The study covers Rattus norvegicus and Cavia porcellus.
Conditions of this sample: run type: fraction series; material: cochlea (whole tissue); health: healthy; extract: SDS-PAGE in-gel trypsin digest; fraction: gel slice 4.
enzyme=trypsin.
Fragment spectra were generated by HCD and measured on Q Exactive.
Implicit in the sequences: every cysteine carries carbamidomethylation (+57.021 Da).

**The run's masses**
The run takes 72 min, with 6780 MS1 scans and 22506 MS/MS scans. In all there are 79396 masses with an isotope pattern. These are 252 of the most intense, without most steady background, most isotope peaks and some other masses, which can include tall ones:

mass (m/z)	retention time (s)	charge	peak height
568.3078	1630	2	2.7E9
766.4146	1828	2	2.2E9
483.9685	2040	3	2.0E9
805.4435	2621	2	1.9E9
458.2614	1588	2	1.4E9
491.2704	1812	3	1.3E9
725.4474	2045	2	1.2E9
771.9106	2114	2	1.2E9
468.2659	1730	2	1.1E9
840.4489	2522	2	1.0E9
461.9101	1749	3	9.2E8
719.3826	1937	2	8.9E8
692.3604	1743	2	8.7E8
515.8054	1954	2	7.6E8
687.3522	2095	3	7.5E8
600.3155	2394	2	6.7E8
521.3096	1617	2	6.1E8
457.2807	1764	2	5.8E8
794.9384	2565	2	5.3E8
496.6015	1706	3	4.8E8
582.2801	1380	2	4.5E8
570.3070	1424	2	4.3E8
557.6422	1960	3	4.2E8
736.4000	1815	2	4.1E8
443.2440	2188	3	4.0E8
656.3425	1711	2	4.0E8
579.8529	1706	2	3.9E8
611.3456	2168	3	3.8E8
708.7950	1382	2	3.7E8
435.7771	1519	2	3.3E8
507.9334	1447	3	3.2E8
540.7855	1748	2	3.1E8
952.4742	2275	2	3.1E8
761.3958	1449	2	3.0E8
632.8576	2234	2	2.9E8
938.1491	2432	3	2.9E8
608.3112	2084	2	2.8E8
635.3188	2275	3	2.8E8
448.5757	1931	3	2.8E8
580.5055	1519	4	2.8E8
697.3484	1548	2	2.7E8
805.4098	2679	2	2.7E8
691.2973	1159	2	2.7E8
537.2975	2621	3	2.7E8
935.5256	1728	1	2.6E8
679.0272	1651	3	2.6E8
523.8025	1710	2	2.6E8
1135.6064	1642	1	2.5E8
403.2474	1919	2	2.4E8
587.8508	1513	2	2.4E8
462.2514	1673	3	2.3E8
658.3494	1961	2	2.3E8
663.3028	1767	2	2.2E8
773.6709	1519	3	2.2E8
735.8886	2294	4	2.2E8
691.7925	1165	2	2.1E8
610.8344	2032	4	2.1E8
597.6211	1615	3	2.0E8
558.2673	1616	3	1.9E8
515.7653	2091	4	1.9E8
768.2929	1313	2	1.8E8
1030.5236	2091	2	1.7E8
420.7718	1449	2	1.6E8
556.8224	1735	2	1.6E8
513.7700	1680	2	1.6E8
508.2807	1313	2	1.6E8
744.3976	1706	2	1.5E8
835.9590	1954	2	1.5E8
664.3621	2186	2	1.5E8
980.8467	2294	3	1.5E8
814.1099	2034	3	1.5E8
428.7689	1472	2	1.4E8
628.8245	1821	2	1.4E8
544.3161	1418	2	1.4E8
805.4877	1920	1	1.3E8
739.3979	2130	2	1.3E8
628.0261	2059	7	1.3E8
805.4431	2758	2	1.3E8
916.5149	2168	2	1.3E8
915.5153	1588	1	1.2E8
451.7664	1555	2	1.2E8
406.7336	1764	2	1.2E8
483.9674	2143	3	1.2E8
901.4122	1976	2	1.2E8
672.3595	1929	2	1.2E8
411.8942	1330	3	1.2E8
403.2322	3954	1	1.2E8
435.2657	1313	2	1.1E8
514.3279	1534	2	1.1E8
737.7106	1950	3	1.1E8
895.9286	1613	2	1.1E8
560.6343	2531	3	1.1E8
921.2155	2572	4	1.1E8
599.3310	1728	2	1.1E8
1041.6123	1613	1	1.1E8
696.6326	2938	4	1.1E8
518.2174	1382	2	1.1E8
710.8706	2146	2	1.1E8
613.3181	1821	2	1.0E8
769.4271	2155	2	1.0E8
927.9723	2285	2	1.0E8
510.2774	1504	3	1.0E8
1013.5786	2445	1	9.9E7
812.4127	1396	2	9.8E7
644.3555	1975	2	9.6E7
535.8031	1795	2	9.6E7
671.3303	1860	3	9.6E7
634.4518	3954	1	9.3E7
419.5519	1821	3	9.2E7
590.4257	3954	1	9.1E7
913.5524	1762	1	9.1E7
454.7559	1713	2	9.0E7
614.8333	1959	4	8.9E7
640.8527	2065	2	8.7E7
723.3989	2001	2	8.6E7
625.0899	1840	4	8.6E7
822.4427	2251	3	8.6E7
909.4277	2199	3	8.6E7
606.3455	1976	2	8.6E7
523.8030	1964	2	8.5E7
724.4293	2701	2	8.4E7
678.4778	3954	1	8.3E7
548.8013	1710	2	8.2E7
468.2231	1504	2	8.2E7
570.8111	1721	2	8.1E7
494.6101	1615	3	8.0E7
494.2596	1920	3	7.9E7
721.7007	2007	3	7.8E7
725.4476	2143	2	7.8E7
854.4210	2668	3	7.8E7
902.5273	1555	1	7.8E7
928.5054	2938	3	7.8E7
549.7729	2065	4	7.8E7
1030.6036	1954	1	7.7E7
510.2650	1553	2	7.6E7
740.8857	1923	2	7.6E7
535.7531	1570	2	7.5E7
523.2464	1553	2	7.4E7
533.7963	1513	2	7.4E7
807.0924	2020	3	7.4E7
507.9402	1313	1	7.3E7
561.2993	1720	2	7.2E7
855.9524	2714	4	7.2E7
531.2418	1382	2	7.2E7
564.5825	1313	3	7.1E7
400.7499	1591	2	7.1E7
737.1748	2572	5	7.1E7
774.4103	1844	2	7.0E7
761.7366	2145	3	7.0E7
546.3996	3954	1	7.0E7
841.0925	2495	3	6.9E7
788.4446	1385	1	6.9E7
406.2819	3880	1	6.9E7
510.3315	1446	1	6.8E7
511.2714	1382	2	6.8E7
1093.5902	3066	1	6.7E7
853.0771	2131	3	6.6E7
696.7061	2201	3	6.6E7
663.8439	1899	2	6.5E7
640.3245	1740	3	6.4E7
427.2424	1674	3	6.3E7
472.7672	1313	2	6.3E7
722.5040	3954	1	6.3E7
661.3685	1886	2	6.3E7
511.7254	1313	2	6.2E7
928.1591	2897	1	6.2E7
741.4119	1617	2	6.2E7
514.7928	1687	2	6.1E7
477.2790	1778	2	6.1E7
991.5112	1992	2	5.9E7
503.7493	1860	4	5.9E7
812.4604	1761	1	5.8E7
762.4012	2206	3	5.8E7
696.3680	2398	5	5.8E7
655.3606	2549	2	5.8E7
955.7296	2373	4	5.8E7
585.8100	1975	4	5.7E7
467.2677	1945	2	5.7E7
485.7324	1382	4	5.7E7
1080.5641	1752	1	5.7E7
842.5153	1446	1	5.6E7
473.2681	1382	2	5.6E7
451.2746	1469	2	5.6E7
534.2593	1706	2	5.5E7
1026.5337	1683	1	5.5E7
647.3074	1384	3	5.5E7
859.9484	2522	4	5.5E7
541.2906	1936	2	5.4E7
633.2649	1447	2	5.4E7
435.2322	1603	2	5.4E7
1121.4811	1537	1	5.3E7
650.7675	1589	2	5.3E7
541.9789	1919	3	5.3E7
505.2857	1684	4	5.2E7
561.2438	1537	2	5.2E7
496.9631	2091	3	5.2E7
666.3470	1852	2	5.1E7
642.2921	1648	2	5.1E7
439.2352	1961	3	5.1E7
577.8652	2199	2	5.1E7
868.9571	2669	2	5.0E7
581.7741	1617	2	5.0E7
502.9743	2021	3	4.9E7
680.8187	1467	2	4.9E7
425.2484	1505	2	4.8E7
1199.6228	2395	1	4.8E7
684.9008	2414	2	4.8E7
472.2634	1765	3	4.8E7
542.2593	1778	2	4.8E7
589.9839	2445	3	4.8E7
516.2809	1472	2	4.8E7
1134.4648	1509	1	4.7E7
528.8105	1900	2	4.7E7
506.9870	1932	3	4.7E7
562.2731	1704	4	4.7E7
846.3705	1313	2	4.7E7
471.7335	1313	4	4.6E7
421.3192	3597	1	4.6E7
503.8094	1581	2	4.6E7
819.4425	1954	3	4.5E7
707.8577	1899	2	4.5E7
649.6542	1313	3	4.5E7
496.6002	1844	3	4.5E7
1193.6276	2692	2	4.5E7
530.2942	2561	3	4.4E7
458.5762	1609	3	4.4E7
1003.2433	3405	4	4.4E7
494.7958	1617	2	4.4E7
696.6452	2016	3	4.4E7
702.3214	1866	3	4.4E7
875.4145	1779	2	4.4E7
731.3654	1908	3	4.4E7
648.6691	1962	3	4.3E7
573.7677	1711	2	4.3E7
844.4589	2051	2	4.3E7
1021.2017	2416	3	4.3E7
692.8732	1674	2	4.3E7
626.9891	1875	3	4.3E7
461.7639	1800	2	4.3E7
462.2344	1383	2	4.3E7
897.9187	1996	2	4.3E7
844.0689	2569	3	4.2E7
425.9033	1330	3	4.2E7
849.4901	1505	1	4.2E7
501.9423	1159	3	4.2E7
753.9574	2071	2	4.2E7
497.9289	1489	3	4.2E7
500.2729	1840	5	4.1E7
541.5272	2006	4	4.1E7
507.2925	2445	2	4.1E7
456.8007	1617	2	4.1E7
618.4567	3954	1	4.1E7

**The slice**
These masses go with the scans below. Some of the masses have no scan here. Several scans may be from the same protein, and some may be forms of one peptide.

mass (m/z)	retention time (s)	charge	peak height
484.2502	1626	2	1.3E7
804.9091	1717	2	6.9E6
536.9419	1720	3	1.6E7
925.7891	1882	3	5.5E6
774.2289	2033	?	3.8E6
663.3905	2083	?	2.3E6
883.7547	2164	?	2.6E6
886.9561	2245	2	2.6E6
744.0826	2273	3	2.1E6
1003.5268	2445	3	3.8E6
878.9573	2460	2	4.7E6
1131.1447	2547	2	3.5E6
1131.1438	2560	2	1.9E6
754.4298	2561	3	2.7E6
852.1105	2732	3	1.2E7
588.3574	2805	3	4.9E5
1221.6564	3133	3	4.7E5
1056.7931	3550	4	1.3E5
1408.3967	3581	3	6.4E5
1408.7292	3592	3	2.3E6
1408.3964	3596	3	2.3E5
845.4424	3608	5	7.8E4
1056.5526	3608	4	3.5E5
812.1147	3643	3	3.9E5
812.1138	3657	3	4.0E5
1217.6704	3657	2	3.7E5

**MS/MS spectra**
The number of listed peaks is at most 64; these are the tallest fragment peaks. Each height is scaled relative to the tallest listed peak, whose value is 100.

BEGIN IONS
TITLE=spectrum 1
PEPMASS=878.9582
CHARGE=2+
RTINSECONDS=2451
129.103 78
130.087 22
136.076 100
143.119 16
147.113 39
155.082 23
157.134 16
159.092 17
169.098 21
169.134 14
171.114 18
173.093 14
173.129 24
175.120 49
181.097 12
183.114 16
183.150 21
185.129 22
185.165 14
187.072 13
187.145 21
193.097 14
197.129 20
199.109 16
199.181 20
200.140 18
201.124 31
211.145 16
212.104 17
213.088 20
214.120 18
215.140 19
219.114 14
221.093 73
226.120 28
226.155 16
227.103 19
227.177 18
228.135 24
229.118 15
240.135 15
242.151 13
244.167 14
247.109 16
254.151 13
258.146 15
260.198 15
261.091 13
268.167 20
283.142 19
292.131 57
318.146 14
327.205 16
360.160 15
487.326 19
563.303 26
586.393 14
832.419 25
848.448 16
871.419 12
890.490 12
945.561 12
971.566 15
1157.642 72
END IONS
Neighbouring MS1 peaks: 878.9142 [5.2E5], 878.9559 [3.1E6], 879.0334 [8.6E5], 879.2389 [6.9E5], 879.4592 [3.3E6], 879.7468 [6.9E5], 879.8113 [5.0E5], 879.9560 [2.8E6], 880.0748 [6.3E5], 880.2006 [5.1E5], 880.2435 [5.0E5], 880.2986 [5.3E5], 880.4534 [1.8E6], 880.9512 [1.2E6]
Ranked matches: {"YGAATANYMEVVNLLK": 0.90}
Peak assignments: y1-H2O 129.103, y1-NH3 130.087, immonium Y 136.076, y1 147.113, a2 193.097, b2 221.093, y2 260.198, b3 292.131, int. VNL 327.205, int. MEV 360.160, y4 487.326, y5 586.393

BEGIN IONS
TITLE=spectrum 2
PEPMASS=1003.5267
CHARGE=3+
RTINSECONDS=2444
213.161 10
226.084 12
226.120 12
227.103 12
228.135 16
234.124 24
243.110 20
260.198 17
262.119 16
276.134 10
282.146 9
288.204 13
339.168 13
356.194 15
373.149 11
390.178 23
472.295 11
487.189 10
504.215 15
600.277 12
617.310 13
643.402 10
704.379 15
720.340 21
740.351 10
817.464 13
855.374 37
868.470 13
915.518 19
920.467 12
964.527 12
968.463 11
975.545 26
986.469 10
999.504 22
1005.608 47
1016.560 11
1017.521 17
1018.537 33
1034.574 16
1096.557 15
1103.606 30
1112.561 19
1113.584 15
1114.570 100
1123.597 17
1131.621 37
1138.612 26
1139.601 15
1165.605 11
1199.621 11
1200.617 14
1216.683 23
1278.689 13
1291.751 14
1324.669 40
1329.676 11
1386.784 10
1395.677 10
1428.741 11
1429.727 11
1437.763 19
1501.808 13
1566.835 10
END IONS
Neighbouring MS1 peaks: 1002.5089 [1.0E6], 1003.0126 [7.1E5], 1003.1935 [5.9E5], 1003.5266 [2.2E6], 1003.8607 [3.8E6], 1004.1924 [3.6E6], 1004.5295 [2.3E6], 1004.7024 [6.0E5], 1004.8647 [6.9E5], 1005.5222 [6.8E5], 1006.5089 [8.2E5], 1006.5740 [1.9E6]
Ranked matches: {"NFQNIFPPSATLHLSNIPPSISEEDLK": 0.90}
Peak assignments: a2 234.124, y2 260.198, b2 262.119, int. PPS 282.146, int. QNI 356.194, b3-NH3 373.149, b3 390.178, b4-NH3 487.189, b4 504.215, b5-NH3 600.277, b5 617.310, y6 720.340, y8 920.467, y9-H2O 999.504, y9 1017.521, y10-H2O 1096.557, y10 1114.570, y12-NH3 1324.669, y13 1428.741

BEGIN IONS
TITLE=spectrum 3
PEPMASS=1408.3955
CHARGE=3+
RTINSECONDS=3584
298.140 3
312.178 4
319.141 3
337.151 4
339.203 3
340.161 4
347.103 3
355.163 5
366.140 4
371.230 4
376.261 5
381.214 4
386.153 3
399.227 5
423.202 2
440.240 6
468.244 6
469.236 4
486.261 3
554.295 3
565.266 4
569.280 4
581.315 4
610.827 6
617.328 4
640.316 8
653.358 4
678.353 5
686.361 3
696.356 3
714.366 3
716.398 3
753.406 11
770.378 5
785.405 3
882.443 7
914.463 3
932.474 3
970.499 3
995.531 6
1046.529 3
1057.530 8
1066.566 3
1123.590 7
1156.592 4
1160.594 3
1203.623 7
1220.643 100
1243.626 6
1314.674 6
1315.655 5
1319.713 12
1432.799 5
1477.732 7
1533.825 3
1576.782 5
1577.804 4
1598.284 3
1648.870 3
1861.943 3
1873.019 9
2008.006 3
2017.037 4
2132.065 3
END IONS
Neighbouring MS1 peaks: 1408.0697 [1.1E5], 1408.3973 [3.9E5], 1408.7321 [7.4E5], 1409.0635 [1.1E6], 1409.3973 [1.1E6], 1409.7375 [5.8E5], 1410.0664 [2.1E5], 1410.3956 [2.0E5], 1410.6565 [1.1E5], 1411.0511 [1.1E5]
Ranked matches: {"EVSPSTLFAVASILEGCAFLNGSPQNTLVPGALELAEQHR": 0.90}
Peak assignments: b3-H2O 298.140, y2 312.178, int. PGAL 339.203, int. PQN 340.161, int. EGC 347.103, int. VASI 371.230, int. PSTL 399.227, y3 440.240, int. PGALE 468.244, int. PQNTL 554.295, y4 569.280, y11++ 610.827, int. PSTLFA 617.328, y5 640.316, b7-H2O 696.356, b7 714.366, y6 753.406, y7 882.443, b9-H2O 914.463, b9 932.474, y8 995.531, y20-NH3++ 1057.530, y9 1066.566, y10 1123.590, y11-NH3 1203.623, y11 1220.643, y12 1319.713, y13 1432.799, y14 1533.825, y17 1873.019, y19 2017.037

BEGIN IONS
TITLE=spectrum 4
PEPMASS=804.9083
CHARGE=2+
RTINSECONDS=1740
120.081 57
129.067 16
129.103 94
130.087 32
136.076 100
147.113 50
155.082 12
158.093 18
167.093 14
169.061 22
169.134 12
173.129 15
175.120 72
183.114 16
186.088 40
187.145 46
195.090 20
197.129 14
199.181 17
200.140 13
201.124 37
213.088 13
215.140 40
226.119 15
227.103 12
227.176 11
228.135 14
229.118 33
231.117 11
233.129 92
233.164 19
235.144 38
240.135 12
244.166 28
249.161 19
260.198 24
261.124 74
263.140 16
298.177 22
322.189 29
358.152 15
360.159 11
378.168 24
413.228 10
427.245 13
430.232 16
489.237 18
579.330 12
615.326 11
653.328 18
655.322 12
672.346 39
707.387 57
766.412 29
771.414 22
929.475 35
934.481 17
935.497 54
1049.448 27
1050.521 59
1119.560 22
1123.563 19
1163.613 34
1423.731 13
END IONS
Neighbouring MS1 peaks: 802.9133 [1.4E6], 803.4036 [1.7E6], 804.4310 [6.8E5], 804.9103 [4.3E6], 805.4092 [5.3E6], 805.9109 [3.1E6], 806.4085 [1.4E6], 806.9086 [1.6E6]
Ranked matches: {"GQPYIDEVGAFKER": 0.99}
Peak assignments: immonium F 120.081, immonium Y 136.076, a2 158.093, b2-NH3 169.061, y1 175.120, b2 186.088, int. VGA 228.135, int. PYID 489.237, y4 579.330, b12++ 653.328, y11-NH3++ 655.322, y6 707.387, y8 935.497, y9 1050.521, y10 1163.613, y12 1423.731

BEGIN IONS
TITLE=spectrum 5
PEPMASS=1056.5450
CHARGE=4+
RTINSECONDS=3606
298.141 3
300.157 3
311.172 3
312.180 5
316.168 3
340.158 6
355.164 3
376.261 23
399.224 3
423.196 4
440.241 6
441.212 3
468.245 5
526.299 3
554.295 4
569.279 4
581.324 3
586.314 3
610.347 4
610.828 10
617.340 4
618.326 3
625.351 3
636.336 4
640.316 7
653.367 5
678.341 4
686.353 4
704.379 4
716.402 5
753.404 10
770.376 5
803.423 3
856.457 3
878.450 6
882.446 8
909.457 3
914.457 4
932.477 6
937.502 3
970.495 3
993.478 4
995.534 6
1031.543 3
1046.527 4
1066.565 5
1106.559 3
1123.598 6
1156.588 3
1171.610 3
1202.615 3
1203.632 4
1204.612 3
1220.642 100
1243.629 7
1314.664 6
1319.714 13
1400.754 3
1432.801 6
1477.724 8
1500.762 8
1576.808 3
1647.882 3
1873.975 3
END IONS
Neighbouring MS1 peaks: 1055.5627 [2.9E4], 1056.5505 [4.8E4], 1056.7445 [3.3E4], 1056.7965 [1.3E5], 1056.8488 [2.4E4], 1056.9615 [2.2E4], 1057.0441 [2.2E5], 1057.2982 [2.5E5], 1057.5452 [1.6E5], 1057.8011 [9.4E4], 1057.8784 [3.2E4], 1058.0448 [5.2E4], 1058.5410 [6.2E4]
Same neutral mass as scan 3, at another charge and at about the same time. Shared peaks include that scan's y7, y8, y9, y10, y11, y11++, y12 and y13.
Ranked matches: {"EVSPSTLFAVASILEGCAFLNGSPQNTLVPGALELAEQHR": 0.90}
Peak assignments: b3-H2O 298.141, int. LEG 300.157, y2 312.180, int. PSTL 399.224, y3 440.241, int. PQNT 441.212, int. PGALE 468.245, int. PQNTL 554.295, y4 569.279, y11++ 610.828, y5 640.316, int. PQNTLV 653.367, y6 753.404, y7 882.446, b9-H2O 914.457, b9 932.477, y8 995.534, b10 1031.543, y9 1066.565, y10-NH3 1106.559, y10 1123.598, b12-H2O 1171.610, y11-H2O 1202.615, y11-NH3 1203.632, y11 1220.642, y12 1319.714, y13 1432.801, y15 1647.882

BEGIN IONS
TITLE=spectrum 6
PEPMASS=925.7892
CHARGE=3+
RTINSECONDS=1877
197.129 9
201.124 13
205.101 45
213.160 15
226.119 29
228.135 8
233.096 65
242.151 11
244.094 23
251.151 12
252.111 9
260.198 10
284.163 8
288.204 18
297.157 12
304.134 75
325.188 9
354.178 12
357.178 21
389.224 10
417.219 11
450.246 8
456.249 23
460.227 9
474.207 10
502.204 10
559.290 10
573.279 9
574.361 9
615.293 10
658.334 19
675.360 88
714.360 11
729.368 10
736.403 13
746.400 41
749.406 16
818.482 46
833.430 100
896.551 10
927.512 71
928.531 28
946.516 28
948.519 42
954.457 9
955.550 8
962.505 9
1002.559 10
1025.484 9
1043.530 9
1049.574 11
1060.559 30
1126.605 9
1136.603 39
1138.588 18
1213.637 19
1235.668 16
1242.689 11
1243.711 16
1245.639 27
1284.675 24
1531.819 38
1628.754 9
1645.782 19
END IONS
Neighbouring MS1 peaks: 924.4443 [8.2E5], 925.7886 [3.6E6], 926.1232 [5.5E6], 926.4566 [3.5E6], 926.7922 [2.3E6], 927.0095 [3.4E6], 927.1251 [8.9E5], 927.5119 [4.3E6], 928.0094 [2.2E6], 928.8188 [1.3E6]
Ranked matches: {"TMAIVSYNHLGNNDGQNLSAPQQFR": 0.90}
Peak assignments: int. LS 201.124, a2 205.101, int. IV 213.160, int. PQ 226.119, int. NL 228.135, b2 233.096, int. HL 251.151, int. NH 252.111, int. APQ 297.157, b3 304.134, int. PQQ 354.178, a4 389.224, b4 417.219, y3 450.246, int. SYNH 502.204, y5-NH3 658.334, y5 675.360, y6-NH3 729.368, y6 746.400, y7 833.430, y8 946.516, y9-NH3 1043.530, y9 1060.559, y11 1245.639, y15-NH3 1628.754, y15 1645.782

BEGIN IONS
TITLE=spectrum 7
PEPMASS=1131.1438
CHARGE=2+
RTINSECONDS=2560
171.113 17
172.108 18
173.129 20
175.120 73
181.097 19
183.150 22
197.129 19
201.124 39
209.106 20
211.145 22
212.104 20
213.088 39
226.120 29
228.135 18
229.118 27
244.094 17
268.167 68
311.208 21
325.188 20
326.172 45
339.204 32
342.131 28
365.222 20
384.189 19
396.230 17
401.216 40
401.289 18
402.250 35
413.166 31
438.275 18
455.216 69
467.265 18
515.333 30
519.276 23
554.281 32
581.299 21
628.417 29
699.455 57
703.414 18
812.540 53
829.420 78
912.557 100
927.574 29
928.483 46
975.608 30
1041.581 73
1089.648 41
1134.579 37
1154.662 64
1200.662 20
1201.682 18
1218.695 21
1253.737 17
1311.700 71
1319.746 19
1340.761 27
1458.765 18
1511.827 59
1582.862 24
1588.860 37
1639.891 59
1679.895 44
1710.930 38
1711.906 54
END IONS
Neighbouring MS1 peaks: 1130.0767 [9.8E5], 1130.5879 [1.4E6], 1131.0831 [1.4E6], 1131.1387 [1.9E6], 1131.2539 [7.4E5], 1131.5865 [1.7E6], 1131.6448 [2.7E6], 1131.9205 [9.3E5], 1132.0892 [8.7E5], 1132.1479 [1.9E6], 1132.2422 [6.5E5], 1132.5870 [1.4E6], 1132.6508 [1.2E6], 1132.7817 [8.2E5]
Ranked matches: {"IGIPGLAGAGNSVLLVSNLNPER": 0.99}
Peak assignments: b2 171.113, y1 175.120, int. GIP 268.167, int. LNP 325.188, int. PGLA 339.204, y3-NH3 384.189, int. PGLAG 396.230, y3 401.216, b5 438.275, int. PGLAGA 467.265, y7 829.420, y8 928.483, y9 1041.581, y10 1154.662, y11 1253.737, y12 1340.761, y14 1511.827, y15 1582.862, y16 1639.891, y17 1710.930

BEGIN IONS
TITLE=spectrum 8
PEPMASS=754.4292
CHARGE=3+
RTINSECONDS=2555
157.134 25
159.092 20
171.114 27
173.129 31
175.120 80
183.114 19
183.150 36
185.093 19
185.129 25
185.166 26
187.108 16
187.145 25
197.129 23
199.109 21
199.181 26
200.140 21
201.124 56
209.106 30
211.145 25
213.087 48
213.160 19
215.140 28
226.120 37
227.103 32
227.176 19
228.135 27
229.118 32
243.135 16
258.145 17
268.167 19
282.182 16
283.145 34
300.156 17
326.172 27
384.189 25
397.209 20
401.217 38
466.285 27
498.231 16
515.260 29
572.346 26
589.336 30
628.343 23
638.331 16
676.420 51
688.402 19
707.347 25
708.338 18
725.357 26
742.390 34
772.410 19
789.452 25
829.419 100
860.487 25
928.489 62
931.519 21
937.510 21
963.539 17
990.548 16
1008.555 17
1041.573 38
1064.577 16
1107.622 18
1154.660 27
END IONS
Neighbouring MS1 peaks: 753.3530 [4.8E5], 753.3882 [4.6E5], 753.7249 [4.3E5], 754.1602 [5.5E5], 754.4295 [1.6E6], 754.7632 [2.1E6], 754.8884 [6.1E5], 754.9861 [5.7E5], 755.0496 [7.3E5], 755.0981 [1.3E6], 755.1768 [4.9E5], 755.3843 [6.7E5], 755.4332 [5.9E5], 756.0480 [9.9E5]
The same neutral mass as scan 7, at another charge and at about the same time. The peaks in common include that scan's b2, y1, y3, y7, y8, y9 and y10.
Ranked matches: {"IGIPGLAGAGNSVLLVSNLNPER": 0.99}
Peak assignments: b2 171.114, y1 175.120, int. GIP 268.167, y3-NH3 384.189, y3 401.217, y4-NH3 498.231, y4 515.260, y5 628.343, y6-NH3 725.357, y6 742.390, y7 829.419, y8 928.489, b12-H2O 990.548, b12 1008.555, y9 1041.573, b13 1107.622, y10 1154.660

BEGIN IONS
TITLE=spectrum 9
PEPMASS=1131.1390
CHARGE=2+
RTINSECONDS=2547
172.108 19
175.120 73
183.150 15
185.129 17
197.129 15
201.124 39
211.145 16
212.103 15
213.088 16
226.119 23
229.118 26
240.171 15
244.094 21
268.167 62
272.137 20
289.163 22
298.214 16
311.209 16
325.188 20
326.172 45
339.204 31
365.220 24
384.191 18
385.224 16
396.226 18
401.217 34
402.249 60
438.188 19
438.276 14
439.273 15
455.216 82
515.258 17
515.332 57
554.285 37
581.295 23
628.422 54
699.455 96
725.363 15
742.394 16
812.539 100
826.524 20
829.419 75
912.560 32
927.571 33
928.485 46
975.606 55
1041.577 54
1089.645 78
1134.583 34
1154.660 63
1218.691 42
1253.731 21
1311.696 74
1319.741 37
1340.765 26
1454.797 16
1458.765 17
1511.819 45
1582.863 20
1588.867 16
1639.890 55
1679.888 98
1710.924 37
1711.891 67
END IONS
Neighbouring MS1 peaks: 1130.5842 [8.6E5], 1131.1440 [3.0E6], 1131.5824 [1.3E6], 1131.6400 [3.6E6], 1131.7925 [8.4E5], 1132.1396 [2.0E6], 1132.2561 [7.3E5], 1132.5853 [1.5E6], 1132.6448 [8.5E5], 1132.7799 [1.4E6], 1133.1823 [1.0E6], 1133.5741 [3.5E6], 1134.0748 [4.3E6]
Same neutral mass as scan 8, at another charge and at about the same time. Recurring here: that scan's y1, y3, y4, y6, y7, y8, y9 and y10.
Ranked matches: {"IGIPGLAGAGNSVLLVSNLNPER": 0.99}
Peak assignments: y1 175.120, int. GIP 268.167, int. LNP 325.188, int. PGLA 339.204, y3-NH3 384.191, int. PGLAG 396.226, y3 401.217, b5 438.276, y4 515.258, y6-NH3 725.363, y6 742.394, y7 829.419, y8 928.485, y9 1041.577, y10 1154.660, y11 1253.731, y12 1340.765, y13 1454.797, y14 1511.819, y15 1582.863, y16 1639.890, y17 1710.924

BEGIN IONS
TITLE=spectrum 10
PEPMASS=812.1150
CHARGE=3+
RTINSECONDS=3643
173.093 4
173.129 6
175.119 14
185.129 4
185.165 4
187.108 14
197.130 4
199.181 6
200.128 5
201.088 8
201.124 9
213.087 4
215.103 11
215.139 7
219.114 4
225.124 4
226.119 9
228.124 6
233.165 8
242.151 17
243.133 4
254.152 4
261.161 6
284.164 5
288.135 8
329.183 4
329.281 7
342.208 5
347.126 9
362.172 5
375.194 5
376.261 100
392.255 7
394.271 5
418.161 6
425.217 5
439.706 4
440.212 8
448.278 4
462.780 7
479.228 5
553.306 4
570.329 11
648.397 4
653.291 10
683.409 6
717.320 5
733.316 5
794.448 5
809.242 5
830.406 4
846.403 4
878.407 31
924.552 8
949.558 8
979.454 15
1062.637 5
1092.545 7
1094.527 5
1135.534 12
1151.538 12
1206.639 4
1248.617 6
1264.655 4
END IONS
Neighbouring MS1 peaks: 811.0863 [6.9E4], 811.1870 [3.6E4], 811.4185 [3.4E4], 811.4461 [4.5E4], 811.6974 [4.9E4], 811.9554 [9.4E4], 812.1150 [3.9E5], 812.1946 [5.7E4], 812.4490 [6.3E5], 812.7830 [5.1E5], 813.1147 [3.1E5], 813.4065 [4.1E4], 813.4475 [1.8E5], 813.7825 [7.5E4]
Ranked matches: {"IQASGILQLFASLLTPQSSCTAK": 0.90}
Peak assignments: y2-NH3 201.124, b2-NH3 225.124, b2 242.151, int. ASGI 329.183, y8++ 439.706, b5-NH3 440.212, y4 479.228, b6 570.329, y6 653.291, b7 683.409, b8-NH3 794.448, y8 878.407, b9 924.552, y9 979.454, y10 1092.545

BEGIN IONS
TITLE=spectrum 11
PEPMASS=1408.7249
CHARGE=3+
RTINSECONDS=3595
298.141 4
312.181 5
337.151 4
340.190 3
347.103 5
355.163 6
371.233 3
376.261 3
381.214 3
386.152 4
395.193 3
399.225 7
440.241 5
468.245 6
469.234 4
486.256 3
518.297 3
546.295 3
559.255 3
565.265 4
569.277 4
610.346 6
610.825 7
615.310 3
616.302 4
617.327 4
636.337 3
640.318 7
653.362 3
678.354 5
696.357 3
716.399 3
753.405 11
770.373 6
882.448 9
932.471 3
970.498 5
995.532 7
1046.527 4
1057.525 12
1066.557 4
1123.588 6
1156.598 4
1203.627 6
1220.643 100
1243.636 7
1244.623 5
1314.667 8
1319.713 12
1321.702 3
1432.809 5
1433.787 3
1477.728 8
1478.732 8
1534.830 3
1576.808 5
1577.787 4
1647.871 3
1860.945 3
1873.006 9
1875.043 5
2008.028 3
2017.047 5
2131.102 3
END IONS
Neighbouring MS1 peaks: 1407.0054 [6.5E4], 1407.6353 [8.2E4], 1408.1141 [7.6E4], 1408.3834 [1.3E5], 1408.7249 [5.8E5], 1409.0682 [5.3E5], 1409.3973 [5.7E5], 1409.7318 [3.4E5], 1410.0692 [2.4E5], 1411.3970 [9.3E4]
Ranked matches: {"EVSPSTLFAVASILEGCAFLN(+0.98)GSPQNTLVPGALELAEQHR": 0.35, "EVSPSTLFAVASILEGCAFLNGSPQNTLVPGALELAEQHR at M+1": 0.20}
The extra dalton could be deamidation or an isotope peak.
Peak assignments (first sequence): b3-H2O 298.141, y2 312.181, int. EGC 347.103, int. VASI 371.233, b4-H2O 395.193, int. PSTL 399.225, y3 440.241, int. PGALE 468.245, int. PSTLF 546.295, y4 569.277, y11++ 610.825, y5 640.318, int. PQNTLV 653.362, b7-H2O 696.357, y6 753.405, y7 882.448, b9 932.471, y8 995.532, y20-H2O++ 1057.525, y9 1066.557, y10 1123.588, y11-NH3 1203.627, y11 1220.643, y12 1319.713, y13 1432.809, y15 1647.871, y17 1873.006, y19 2017.047

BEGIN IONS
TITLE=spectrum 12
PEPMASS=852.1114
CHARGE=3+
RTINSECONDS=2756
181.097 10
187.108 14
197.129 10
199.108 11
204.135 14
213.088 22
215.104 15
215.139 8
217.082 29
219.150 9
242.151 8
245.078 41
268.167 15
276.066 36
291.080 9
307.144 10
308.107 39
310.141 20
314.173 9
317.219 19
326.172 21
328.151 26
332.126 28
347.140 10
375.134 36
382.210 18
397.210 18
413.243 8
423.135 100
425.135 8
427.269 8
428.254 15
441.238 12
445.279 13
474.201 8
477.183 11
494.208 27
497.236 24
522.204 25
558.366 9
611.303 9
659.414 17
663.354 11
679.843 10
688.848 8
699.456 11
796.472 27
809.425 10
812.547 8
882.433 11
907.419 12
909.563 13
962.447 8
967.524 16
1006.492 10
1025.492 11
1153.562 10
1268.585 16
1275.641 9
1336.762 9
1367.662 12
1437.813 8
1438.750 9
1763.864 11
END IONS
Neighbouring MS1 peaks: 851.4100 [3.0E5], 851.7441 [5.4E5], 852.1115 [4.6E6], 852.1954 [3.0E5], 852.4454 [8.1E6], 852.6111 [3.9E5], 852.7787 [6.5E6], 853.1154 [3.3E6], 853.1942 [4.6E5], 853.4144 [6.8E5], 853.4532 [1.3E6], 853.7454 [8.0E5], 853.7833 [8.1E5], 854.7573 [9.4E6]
Ranked matches: {"FCDVVPGLNDTAENLLHTIQLGK": 0.99}
Peak assignments: y2-NH3 187.108, y2 204.135, int. PGL 268.167, b2 308.107, int. DVV 314.173, y3 317.219, int. CDV 375.134, int. PGLN 382.210, b3 423.135, y4-H2O 427.269, y4-NH3 428.254, y4 445.279, int. CDVV 474.201, a4 494.208, int. PGLND 497.236, b4 522.204, y5 558.366, y6 659.414, y7 796.472, y8 909.563, y18++ 967.524, y12 1336.762, y13 1437.813

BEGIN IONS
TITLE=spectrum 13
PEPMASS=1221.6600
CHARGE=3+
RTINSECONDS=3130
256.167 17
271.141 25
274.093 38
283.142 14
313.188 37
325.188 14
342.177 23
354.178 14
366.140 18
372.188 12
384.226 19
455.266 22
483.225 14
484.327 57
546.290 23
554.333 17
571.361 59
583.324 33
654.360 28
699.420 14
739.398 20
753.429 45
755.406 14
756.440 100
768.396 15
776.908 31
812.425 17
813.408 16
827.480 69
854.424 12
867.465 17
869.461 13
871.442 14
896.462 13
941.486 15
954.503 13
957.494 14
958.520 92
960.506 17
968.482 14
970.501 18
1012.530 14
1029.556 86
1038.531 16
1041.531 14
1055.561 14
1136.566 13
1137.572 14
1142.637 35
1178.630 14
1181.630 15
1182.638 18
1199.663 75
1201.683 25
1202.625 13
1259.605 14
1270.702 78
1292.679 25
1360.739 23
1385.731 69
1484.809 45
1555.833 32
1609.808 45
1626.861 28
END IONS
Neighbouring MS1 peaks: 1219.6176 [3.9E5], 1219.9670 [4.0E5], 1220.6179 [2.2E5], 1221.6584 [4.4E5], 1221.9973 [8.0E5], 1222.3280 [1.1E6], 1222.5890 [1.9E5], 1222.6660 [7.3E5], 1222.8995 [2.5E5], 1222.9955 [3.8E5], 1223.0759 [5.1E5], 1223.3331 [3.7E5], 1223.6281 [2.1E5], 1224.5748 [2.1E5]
Ranked matches: {"AQAALQAVNSVQSGNLALAASAAAVDAGLAMAGQSPVLR": 0.99}
Peak assignments: int. AAL 256.167, b3 271.141, int. ALQ 313.188, b4 342.177, int. AVNS 372.188, int. QAAL 384.226, b5 455.266, y4 484.327, y5-NH3 554.333, y5 571.361, b6 583.324, b7 654.360, y6 699.420, b8 753.429, y7 756.440, y8 827.480, b9 867.465, y9-NH3 941.486, b10 954.503, y9 958.520, y10-NH3 1012.530, y10 1029.556, y11 1142.637, b12 1181.630, y12-NH3 1182.638, y12 1199.663, y13 1270.702, y14 1385.731, y15 1484.809, y16 1555.833, y17 1626.861

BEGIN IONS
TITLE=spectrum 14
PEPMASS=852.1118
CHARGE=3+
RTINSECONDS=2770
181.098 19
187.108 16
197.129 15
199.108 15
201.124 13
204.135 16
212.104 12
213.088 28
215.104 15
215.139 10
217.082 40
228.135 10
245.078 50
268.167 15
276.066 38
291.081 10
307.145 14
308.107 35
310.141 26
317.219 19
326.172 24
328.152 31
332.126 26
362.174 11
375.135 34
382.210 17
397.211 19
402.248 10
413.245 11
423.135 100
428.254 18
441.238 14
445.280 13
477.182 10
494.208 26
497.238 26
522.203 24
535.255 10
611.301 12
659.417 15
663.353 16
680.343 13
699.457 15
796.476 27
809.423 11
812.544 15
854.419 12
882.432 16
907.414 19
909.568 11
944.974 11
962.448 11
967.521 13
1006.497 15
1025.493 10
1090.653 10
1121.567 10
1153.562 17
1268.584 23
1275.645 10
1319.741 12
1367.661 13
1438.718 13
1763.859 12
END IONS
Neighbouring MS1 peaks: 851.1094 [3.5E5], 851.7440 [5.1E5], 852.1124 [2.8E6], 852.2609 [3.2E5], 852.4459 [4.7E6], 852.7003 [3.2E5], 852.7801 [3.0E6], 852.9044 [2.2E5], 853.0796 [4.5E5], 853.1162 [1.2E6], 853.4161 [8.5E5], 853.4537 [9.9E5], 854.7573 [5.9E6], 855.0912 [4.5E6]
The same precursor as scan 12 and at about the same time. Shared peaks include scan 12's b4, y2, y3, y4, y6, y7, y8 and y18++.
Ranked matches: {"FCDVVPGLNDTAENLLHTIQLGK": 0.90}
Peak assignments: y2-NH3 187.108, y2 204.135, int. PGL 268.167, b2 308.107, y3 317.219, int. CDV 375.135, int. PGLN 382.210, b3 423.135, y4-NH3 428.254, y4 445.280, a4 494.208, int. PGLND 497.238, b4 522.203, y6 659.417, y7 796.476, y8 909.568, y18++ 967.521, y12-NH3 1319.741

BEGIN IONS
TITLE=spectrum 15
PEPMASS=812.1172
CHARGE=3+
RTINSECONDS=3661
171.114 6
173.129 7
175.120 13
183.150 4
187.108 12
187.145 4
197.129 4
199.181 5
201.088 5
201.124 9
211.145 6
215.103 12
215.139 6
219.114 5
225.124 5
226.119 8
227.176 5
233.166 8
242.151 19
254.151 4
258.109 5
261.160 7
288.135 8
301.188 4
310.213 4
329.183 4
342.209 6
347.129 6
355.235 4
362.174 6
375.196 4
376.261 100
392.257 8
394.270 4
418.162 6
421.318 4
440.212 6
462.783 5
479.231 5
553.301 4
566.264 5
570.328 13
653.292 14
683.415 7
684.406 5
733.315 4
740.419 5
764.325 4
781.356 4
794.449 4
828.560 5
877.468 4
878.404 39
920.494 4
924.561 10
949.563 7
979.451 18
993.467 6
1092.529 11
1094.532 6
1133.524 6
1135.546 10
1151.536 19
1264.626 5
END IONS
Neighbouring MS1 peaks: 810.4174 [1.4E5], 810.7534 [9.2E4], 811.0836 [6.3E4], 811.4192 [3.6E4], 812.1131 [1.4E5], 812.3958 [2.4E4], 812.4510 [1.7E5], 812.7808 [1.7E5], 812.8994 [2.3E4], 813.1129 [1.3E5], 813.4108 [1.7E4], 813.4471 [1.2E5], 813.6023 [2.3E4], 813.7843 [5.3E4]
Same precursor as scan 10 and at about the same time. Shared peaks include that scan's b6, b7, b9, y4, y6, y8, y9 and y10.
Ranked matches: {"IQASGILQLFASLLTPQSSCTAK": 0.90}
Peak assignments: y2-NH3 201.124, b2-NH3 225.124, b2 242.151, y3-H2O 301.188, int. ASGI 329.183, int. ILQ 355.235, b5-NH3 440.212, y4 479.231, b6-NH3 553.301, y5 566.264, b6 570.328, y6 653.292, b7 683.415, y7-NH3 764.325, y7 781.356, b8-NH3 794.449, y8 878.404, b9 924.561, y9 979.451, y10 1092.529

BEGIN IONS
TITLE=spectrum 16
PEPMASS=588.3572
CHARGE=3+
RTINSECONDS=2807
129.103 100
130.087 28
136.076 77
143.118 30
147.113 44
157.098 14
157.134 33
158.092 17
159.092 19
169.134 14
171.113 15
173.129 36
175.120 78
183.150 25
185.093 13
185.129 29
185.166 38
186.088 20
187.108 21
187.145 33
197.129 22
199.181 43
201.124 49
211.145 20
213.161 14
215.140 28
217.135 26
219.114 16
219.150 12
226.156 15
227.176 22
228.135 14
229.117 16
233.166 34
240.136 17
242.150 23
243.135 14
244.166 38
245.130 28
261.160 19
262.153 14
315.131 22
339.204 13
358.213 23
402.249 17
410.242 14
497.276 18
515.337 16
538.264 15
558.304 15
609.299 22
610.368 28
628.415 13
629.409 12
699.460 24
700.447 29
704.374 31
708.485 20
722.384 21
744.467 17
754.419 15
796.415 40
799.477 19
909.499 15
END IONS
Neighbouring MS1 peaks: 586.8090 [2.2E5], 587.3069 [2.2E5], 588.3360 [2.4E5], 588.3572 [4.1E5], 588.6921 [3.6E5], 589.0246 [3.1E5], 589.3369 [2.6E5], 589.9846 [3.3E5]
Ranked matches: {"SPLQAILQLGQELKPK": 0.90}
Peak assignments: y1-H2O 129.103, y1-NH3 130.087, y1 147.113, a2 157.098, b2 185.093, y2-H2O 226.156, y2 244.166, b5 497.276, b6 610.368, y7 799.477

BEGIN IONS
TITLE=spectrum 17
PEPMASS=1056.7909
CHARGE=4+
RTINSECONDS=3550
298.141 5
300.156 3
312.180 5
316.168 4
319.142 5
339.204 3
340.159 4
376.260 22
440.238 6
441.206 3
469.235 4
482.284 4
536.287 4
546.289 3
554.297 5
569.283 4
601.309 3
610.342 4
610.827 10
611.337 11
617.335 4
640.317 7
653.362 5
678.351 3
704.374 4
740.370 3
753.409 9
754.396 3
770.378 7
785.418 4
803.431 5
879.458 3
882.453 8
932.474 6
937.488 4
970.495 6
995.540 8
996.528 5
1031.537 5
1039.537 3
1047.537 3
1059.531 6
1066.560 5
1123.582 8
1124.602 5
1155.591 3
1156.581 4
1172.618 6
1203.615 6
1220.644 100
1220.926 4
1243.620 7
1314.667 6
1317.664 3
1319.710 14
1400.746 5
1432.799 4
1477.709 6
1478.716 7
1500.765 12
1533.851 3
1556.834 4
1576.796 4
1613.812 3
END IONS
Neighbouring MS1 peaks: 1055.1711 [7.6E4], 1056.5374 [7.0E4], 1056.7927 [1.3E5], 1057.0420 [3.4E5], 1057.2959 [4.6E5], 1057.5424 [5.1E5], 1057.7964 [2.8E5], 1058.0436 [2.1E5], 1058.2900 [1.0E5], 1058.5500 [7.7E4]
Ranked matches: {"EVSPSTLFAVASILEGCAFLN(+0.98)GSPQNTLVPGALELAEQHR": 0.40, "EVSPSTLFAVASILEGCAFLNGSPQN(+0.98)TLVPGALELAEQHR": 0.35, "EVSPSTLFAVASILEGCAFLNGSPQ(+0.98)NTLVPGALELAEQHR": 0.10}
Peak assignments (first sequence): b3-H2O 298.141, int. LEG 300.156, y2 312.180, int. PGAL 339.204, y3 440.238, int. PQNTL 554.297, y4 569.283, y11++ 610.827, int. PSTLFA 617.335, y5 640.317, int. PQNTLV 653.362, y6 753.409, y16-H2O++ 879.458, y7 882.453, b9 932.474, y8 995.540, b10 1031.537, y9 1066.560, y10 1123.582, y11-NH3 1203.615, y11 1220.644, y12 1319.710, y13 1432.799, y14 1533.851

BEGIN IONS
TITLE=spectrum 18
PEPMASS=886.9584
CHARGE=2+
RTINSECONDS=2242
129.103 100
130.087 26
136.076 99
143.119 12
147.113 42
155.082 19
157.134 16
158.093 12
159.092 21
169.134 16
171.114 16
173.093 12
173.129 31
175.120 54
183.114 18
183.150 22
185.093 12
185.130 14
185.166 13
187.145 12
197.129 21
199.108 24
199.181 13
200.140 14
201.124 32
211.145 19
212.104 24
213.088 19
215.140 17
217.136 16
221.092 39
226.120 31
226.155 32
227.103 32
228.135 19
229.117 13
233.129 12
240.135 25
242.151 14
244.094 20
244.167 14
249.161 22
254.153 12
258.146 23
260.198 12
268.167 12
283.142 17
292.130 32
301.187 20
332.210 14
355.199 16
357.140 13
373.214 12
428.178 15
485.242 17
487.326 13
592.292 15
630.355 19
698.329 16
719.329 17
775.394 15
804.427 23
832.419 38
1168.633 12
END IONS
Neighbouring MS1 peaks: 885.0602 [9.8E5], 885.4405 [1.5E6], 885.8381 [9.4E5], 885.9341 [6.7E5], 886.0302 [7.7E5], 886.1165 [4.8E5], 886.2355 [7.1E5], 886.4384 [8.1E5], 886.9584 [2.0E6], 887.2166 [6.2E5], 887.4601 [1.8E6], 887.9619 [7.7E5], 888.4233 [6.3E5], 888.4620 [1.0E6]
Relative to scan 1, the neutral mass is about 16.00 Da heavier. Shared peaks include scan 1's b2, b3, y1, y2 and y4.
Ranked matches: {"YGAATANYM(+15.99)EVVNLLK": 0.90}
Peak assignments: y1-H2O 129.103, y1-NH3 130.087, immonium Y 136.076, y1 147.113, b2 221.092, y2 260.198, b3 292.130, y4 487.326

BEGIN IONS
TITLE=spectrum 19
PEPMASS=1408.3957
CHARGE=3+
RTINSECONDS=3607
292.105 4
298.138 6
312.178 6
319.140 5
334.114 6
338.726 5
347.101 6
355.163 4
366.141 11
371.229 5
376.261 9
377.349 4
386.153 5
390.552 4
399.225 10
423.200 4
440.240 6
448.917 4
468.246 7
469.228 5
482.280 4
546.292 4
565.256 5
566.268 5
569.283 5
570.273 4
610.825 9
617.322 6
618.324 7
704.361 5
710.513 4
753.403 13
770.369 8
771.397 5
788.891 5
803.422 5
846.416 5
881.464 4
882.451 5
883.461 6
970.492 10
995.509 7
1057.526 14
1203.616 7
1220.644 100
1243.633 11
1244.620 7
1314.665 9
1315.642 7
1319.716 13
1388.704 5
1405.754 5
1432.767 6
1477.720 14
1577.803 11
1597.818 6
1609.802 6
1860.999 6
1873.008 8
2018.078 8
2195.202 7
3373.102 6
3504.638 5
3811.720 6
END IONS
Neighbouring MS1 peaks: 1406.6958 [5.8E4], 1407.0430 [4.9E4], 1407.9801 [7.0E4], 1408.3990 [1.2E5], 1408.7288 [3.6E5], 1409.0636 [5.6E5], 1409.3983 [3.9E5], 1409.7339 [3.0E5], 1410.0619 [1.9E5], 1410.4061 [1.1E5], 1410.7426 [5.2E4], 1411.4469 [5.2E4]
Same precursor as scan 3 and at about the same time. The peaks in common include that scan's y6, y7, y8, y11, y11++, y12, y13 and y17.
Ranked matches: {"EVSPSTLFAVASILEGCAFLNGSPQNTLVPGALELAEQHR": 0.90}
Peak assignments: b3-H2O 298.138, y2 312.178, int. EGC 347.101, int. VASI 371.229, int. PSTL 399.225, y3 440.240, int. PGALE 468.246, int. PSTLF 546.292, y4 569.283, y11++ 610.825, y6 753.403, y7 882.451, y8 995.509, y20-NH3++ 1057.526, y11-NH3 1203.616, y11 1220.644, y12 1319.716, y13 1432.767, y17 1873.008

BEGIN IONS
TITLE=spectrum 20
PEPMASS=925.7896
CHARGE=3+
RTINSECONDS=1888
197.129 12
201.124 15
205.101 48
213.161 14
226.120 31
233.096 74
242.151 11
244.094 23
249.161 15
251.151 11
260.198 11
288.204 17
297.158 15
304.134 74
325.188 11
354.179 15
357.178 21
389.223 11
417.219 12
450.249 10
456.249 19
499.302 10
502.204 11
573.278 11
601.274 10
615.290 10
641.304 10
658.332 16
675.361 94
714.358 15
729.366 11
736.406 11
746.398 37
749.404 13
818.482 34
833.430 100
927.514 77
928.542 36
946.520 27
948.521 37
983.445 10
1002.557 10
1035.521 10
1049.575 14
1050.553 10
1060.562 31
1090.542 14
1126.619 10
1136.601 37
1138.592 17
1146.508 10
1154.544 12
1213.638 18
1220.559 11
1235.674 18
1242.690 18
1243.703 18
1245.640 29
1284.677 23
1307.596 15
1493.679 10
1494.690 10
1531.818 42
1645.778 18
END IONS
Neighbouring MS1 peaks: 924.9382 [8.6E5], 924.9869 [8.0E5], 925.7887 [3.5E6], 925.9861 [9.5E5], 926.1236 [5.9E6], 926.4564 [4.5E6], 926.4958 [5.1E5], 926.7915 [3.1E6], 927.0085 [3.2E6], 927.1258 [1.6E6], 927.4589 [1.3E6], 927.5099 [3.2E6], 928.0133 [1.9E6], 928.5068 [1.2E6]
Same precursor as scan 6 and at about the same time. The peaks in common include that scan's y3, y5, y6, y7, y8, y9, y11 and y15.
Ranked matches: {"TMAIVSYNHLGNNDGQNLSAPQQFR": 0.90}
Peak assignments: int. LS 201.124, a2 205.101, int. IV 213.161, int. PQ 226.120, b2 233.096, int. HL 251.151, int. APQ 297.158, b3 304.134, int. PQQ 354.179, a4 389.223, b4 417.219, y3 450.249, int. SYNH 502.204, y5-NH3 658.332, y5 675.361, y6-NH3 729.366, y6 746.398, y7 833.430, y8 946.520, y9 1060.562, b22-H2O++ 1154.544, y11 1245.640, y15 1645.778

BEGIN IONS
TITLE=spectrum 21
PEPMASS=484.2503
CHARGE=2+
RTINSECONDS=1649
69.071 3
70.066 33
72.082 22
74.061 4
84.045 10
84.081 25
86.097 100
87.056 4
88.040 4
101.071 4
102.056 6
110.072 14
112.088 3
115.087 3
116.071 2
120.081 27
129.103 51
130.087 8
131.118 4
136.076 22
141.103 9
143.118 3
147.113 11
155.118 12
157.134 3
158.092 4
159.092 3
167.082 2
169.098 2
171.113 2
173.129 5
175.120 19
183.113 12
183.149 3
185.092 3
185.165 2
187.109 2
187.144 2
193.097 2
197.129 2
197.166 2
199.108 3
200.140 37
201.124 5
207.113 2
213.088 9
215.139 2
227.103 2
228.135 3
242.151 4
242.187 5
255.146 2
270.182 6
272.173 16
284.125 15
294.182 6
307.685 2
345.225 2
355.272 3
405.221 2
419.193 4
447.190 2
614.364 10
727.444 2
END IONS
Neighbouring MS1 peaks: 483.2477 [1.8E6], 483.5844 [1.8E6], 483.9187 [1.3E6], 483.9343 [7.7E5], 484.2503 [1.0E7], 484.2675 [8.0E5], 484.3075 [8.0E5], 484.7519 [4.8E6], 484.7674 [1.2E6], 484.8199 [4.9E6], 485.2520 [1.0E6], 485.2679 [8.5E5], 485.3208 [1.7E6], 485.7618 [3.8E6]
Ranked matches: unassigned

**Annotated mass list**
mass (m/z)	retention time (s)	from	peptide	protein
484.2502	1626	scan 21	unknown	-
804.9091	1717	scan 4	GQPYIDEVGAFKER	MPZ
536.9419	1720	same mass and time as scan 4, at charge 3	GQPYIDEVGAFKER	MPZ
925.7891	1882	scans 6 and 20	TMAIVSYNHLGNNDGQNLSAPQQFR	ISYNA1
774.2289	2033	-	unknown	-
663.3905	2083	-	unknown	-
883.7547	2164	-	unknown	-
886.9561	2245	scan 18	YGAATANYM(+15.99)EVVNLLK	GPD2
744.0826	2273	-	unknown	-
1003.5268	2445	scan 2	NFQNIFPPSATLHLSNIPPSISEEDLK	PTBP1
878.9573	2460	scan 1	YGAATANYMEVVNLLK	GPD2
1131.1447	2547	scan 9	IGIPGLAGAGNSVLLVSNLNPER	PTBP1
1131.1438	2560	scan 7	IGIPGLAGAGNSVLLVSNLNPER	PTBP1
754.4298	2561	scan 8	IGIPGLAGAGNSVLLVSNLNPER	PTBP1
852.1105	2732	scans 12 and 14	FCDVVPGLNDTAENLLHTIQLGK	ISYNA1
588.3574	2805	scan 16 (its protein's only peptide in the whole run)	SPLQAILQLGQELKPK	HIP1R (rests on one peptide)
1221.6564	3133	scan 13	AQAALQAVNSVQSGNLALAASAAAVDAGLAMAGQSPVLR	PTBP1
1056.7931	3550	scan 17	EVSPSTLFAVASILEGCAFLN(+0.98)GSPQNTLVPGALELAEQHR (uncertain)	ISYNA1
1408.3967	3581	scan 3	EVSPSTLFAVASILEGCAFLNGSPQNTLVPGALELAEQHR	ISYNA1
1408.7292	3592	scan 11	EVSPSTLFAVASILEGCAFLN(+0.98)GSPQNTLVPGALELAEQHR (only a guess)	ISYNA1, if the peptide is right
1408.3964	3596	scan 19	EVSPSTLFAVASILEGCAFLNGSPQNTLVPGALELAEQHR	ISYNA1
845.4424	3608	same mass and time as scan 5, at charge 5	EVSPSTLFAVASILEGCAFLNGSPQNTLVPGALELAEQHR	ISYNA1
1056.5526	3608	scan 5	EVSPSTLFAVASILEGCAFLNGSPQNTLVPGALELAEQHR	ISYNA1
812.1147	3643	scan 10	IQASGILQLFASLLTPQSSCTAK	RAP1GDS1
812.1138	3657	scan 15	IQASGILQLFASLLTPQSSCTAK	RAP1GDS1
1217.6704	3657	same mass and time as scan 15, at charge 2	IQASGILQLFASLLTPQSSCTAK	RAP1GDS1

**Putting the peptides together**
- Scans 2, 7, 8, 9 and 13: 3 peptides of Polypyrimidine tract-binding protein 1 (PTBP1, A0A286XA15). These scans cover residues 147-185, 352-374 and 471-497 of its 557 residues.
- Scans 3, 5, 6, 12, 14, 17, 19 and 20: 3 peptides of Inositol-3-phosphate synthase 1 (ISYNA1, H0W4J0). These scans cover residues 234-296 and 326-350 of its 559 residues. Scan 11 may belong here too.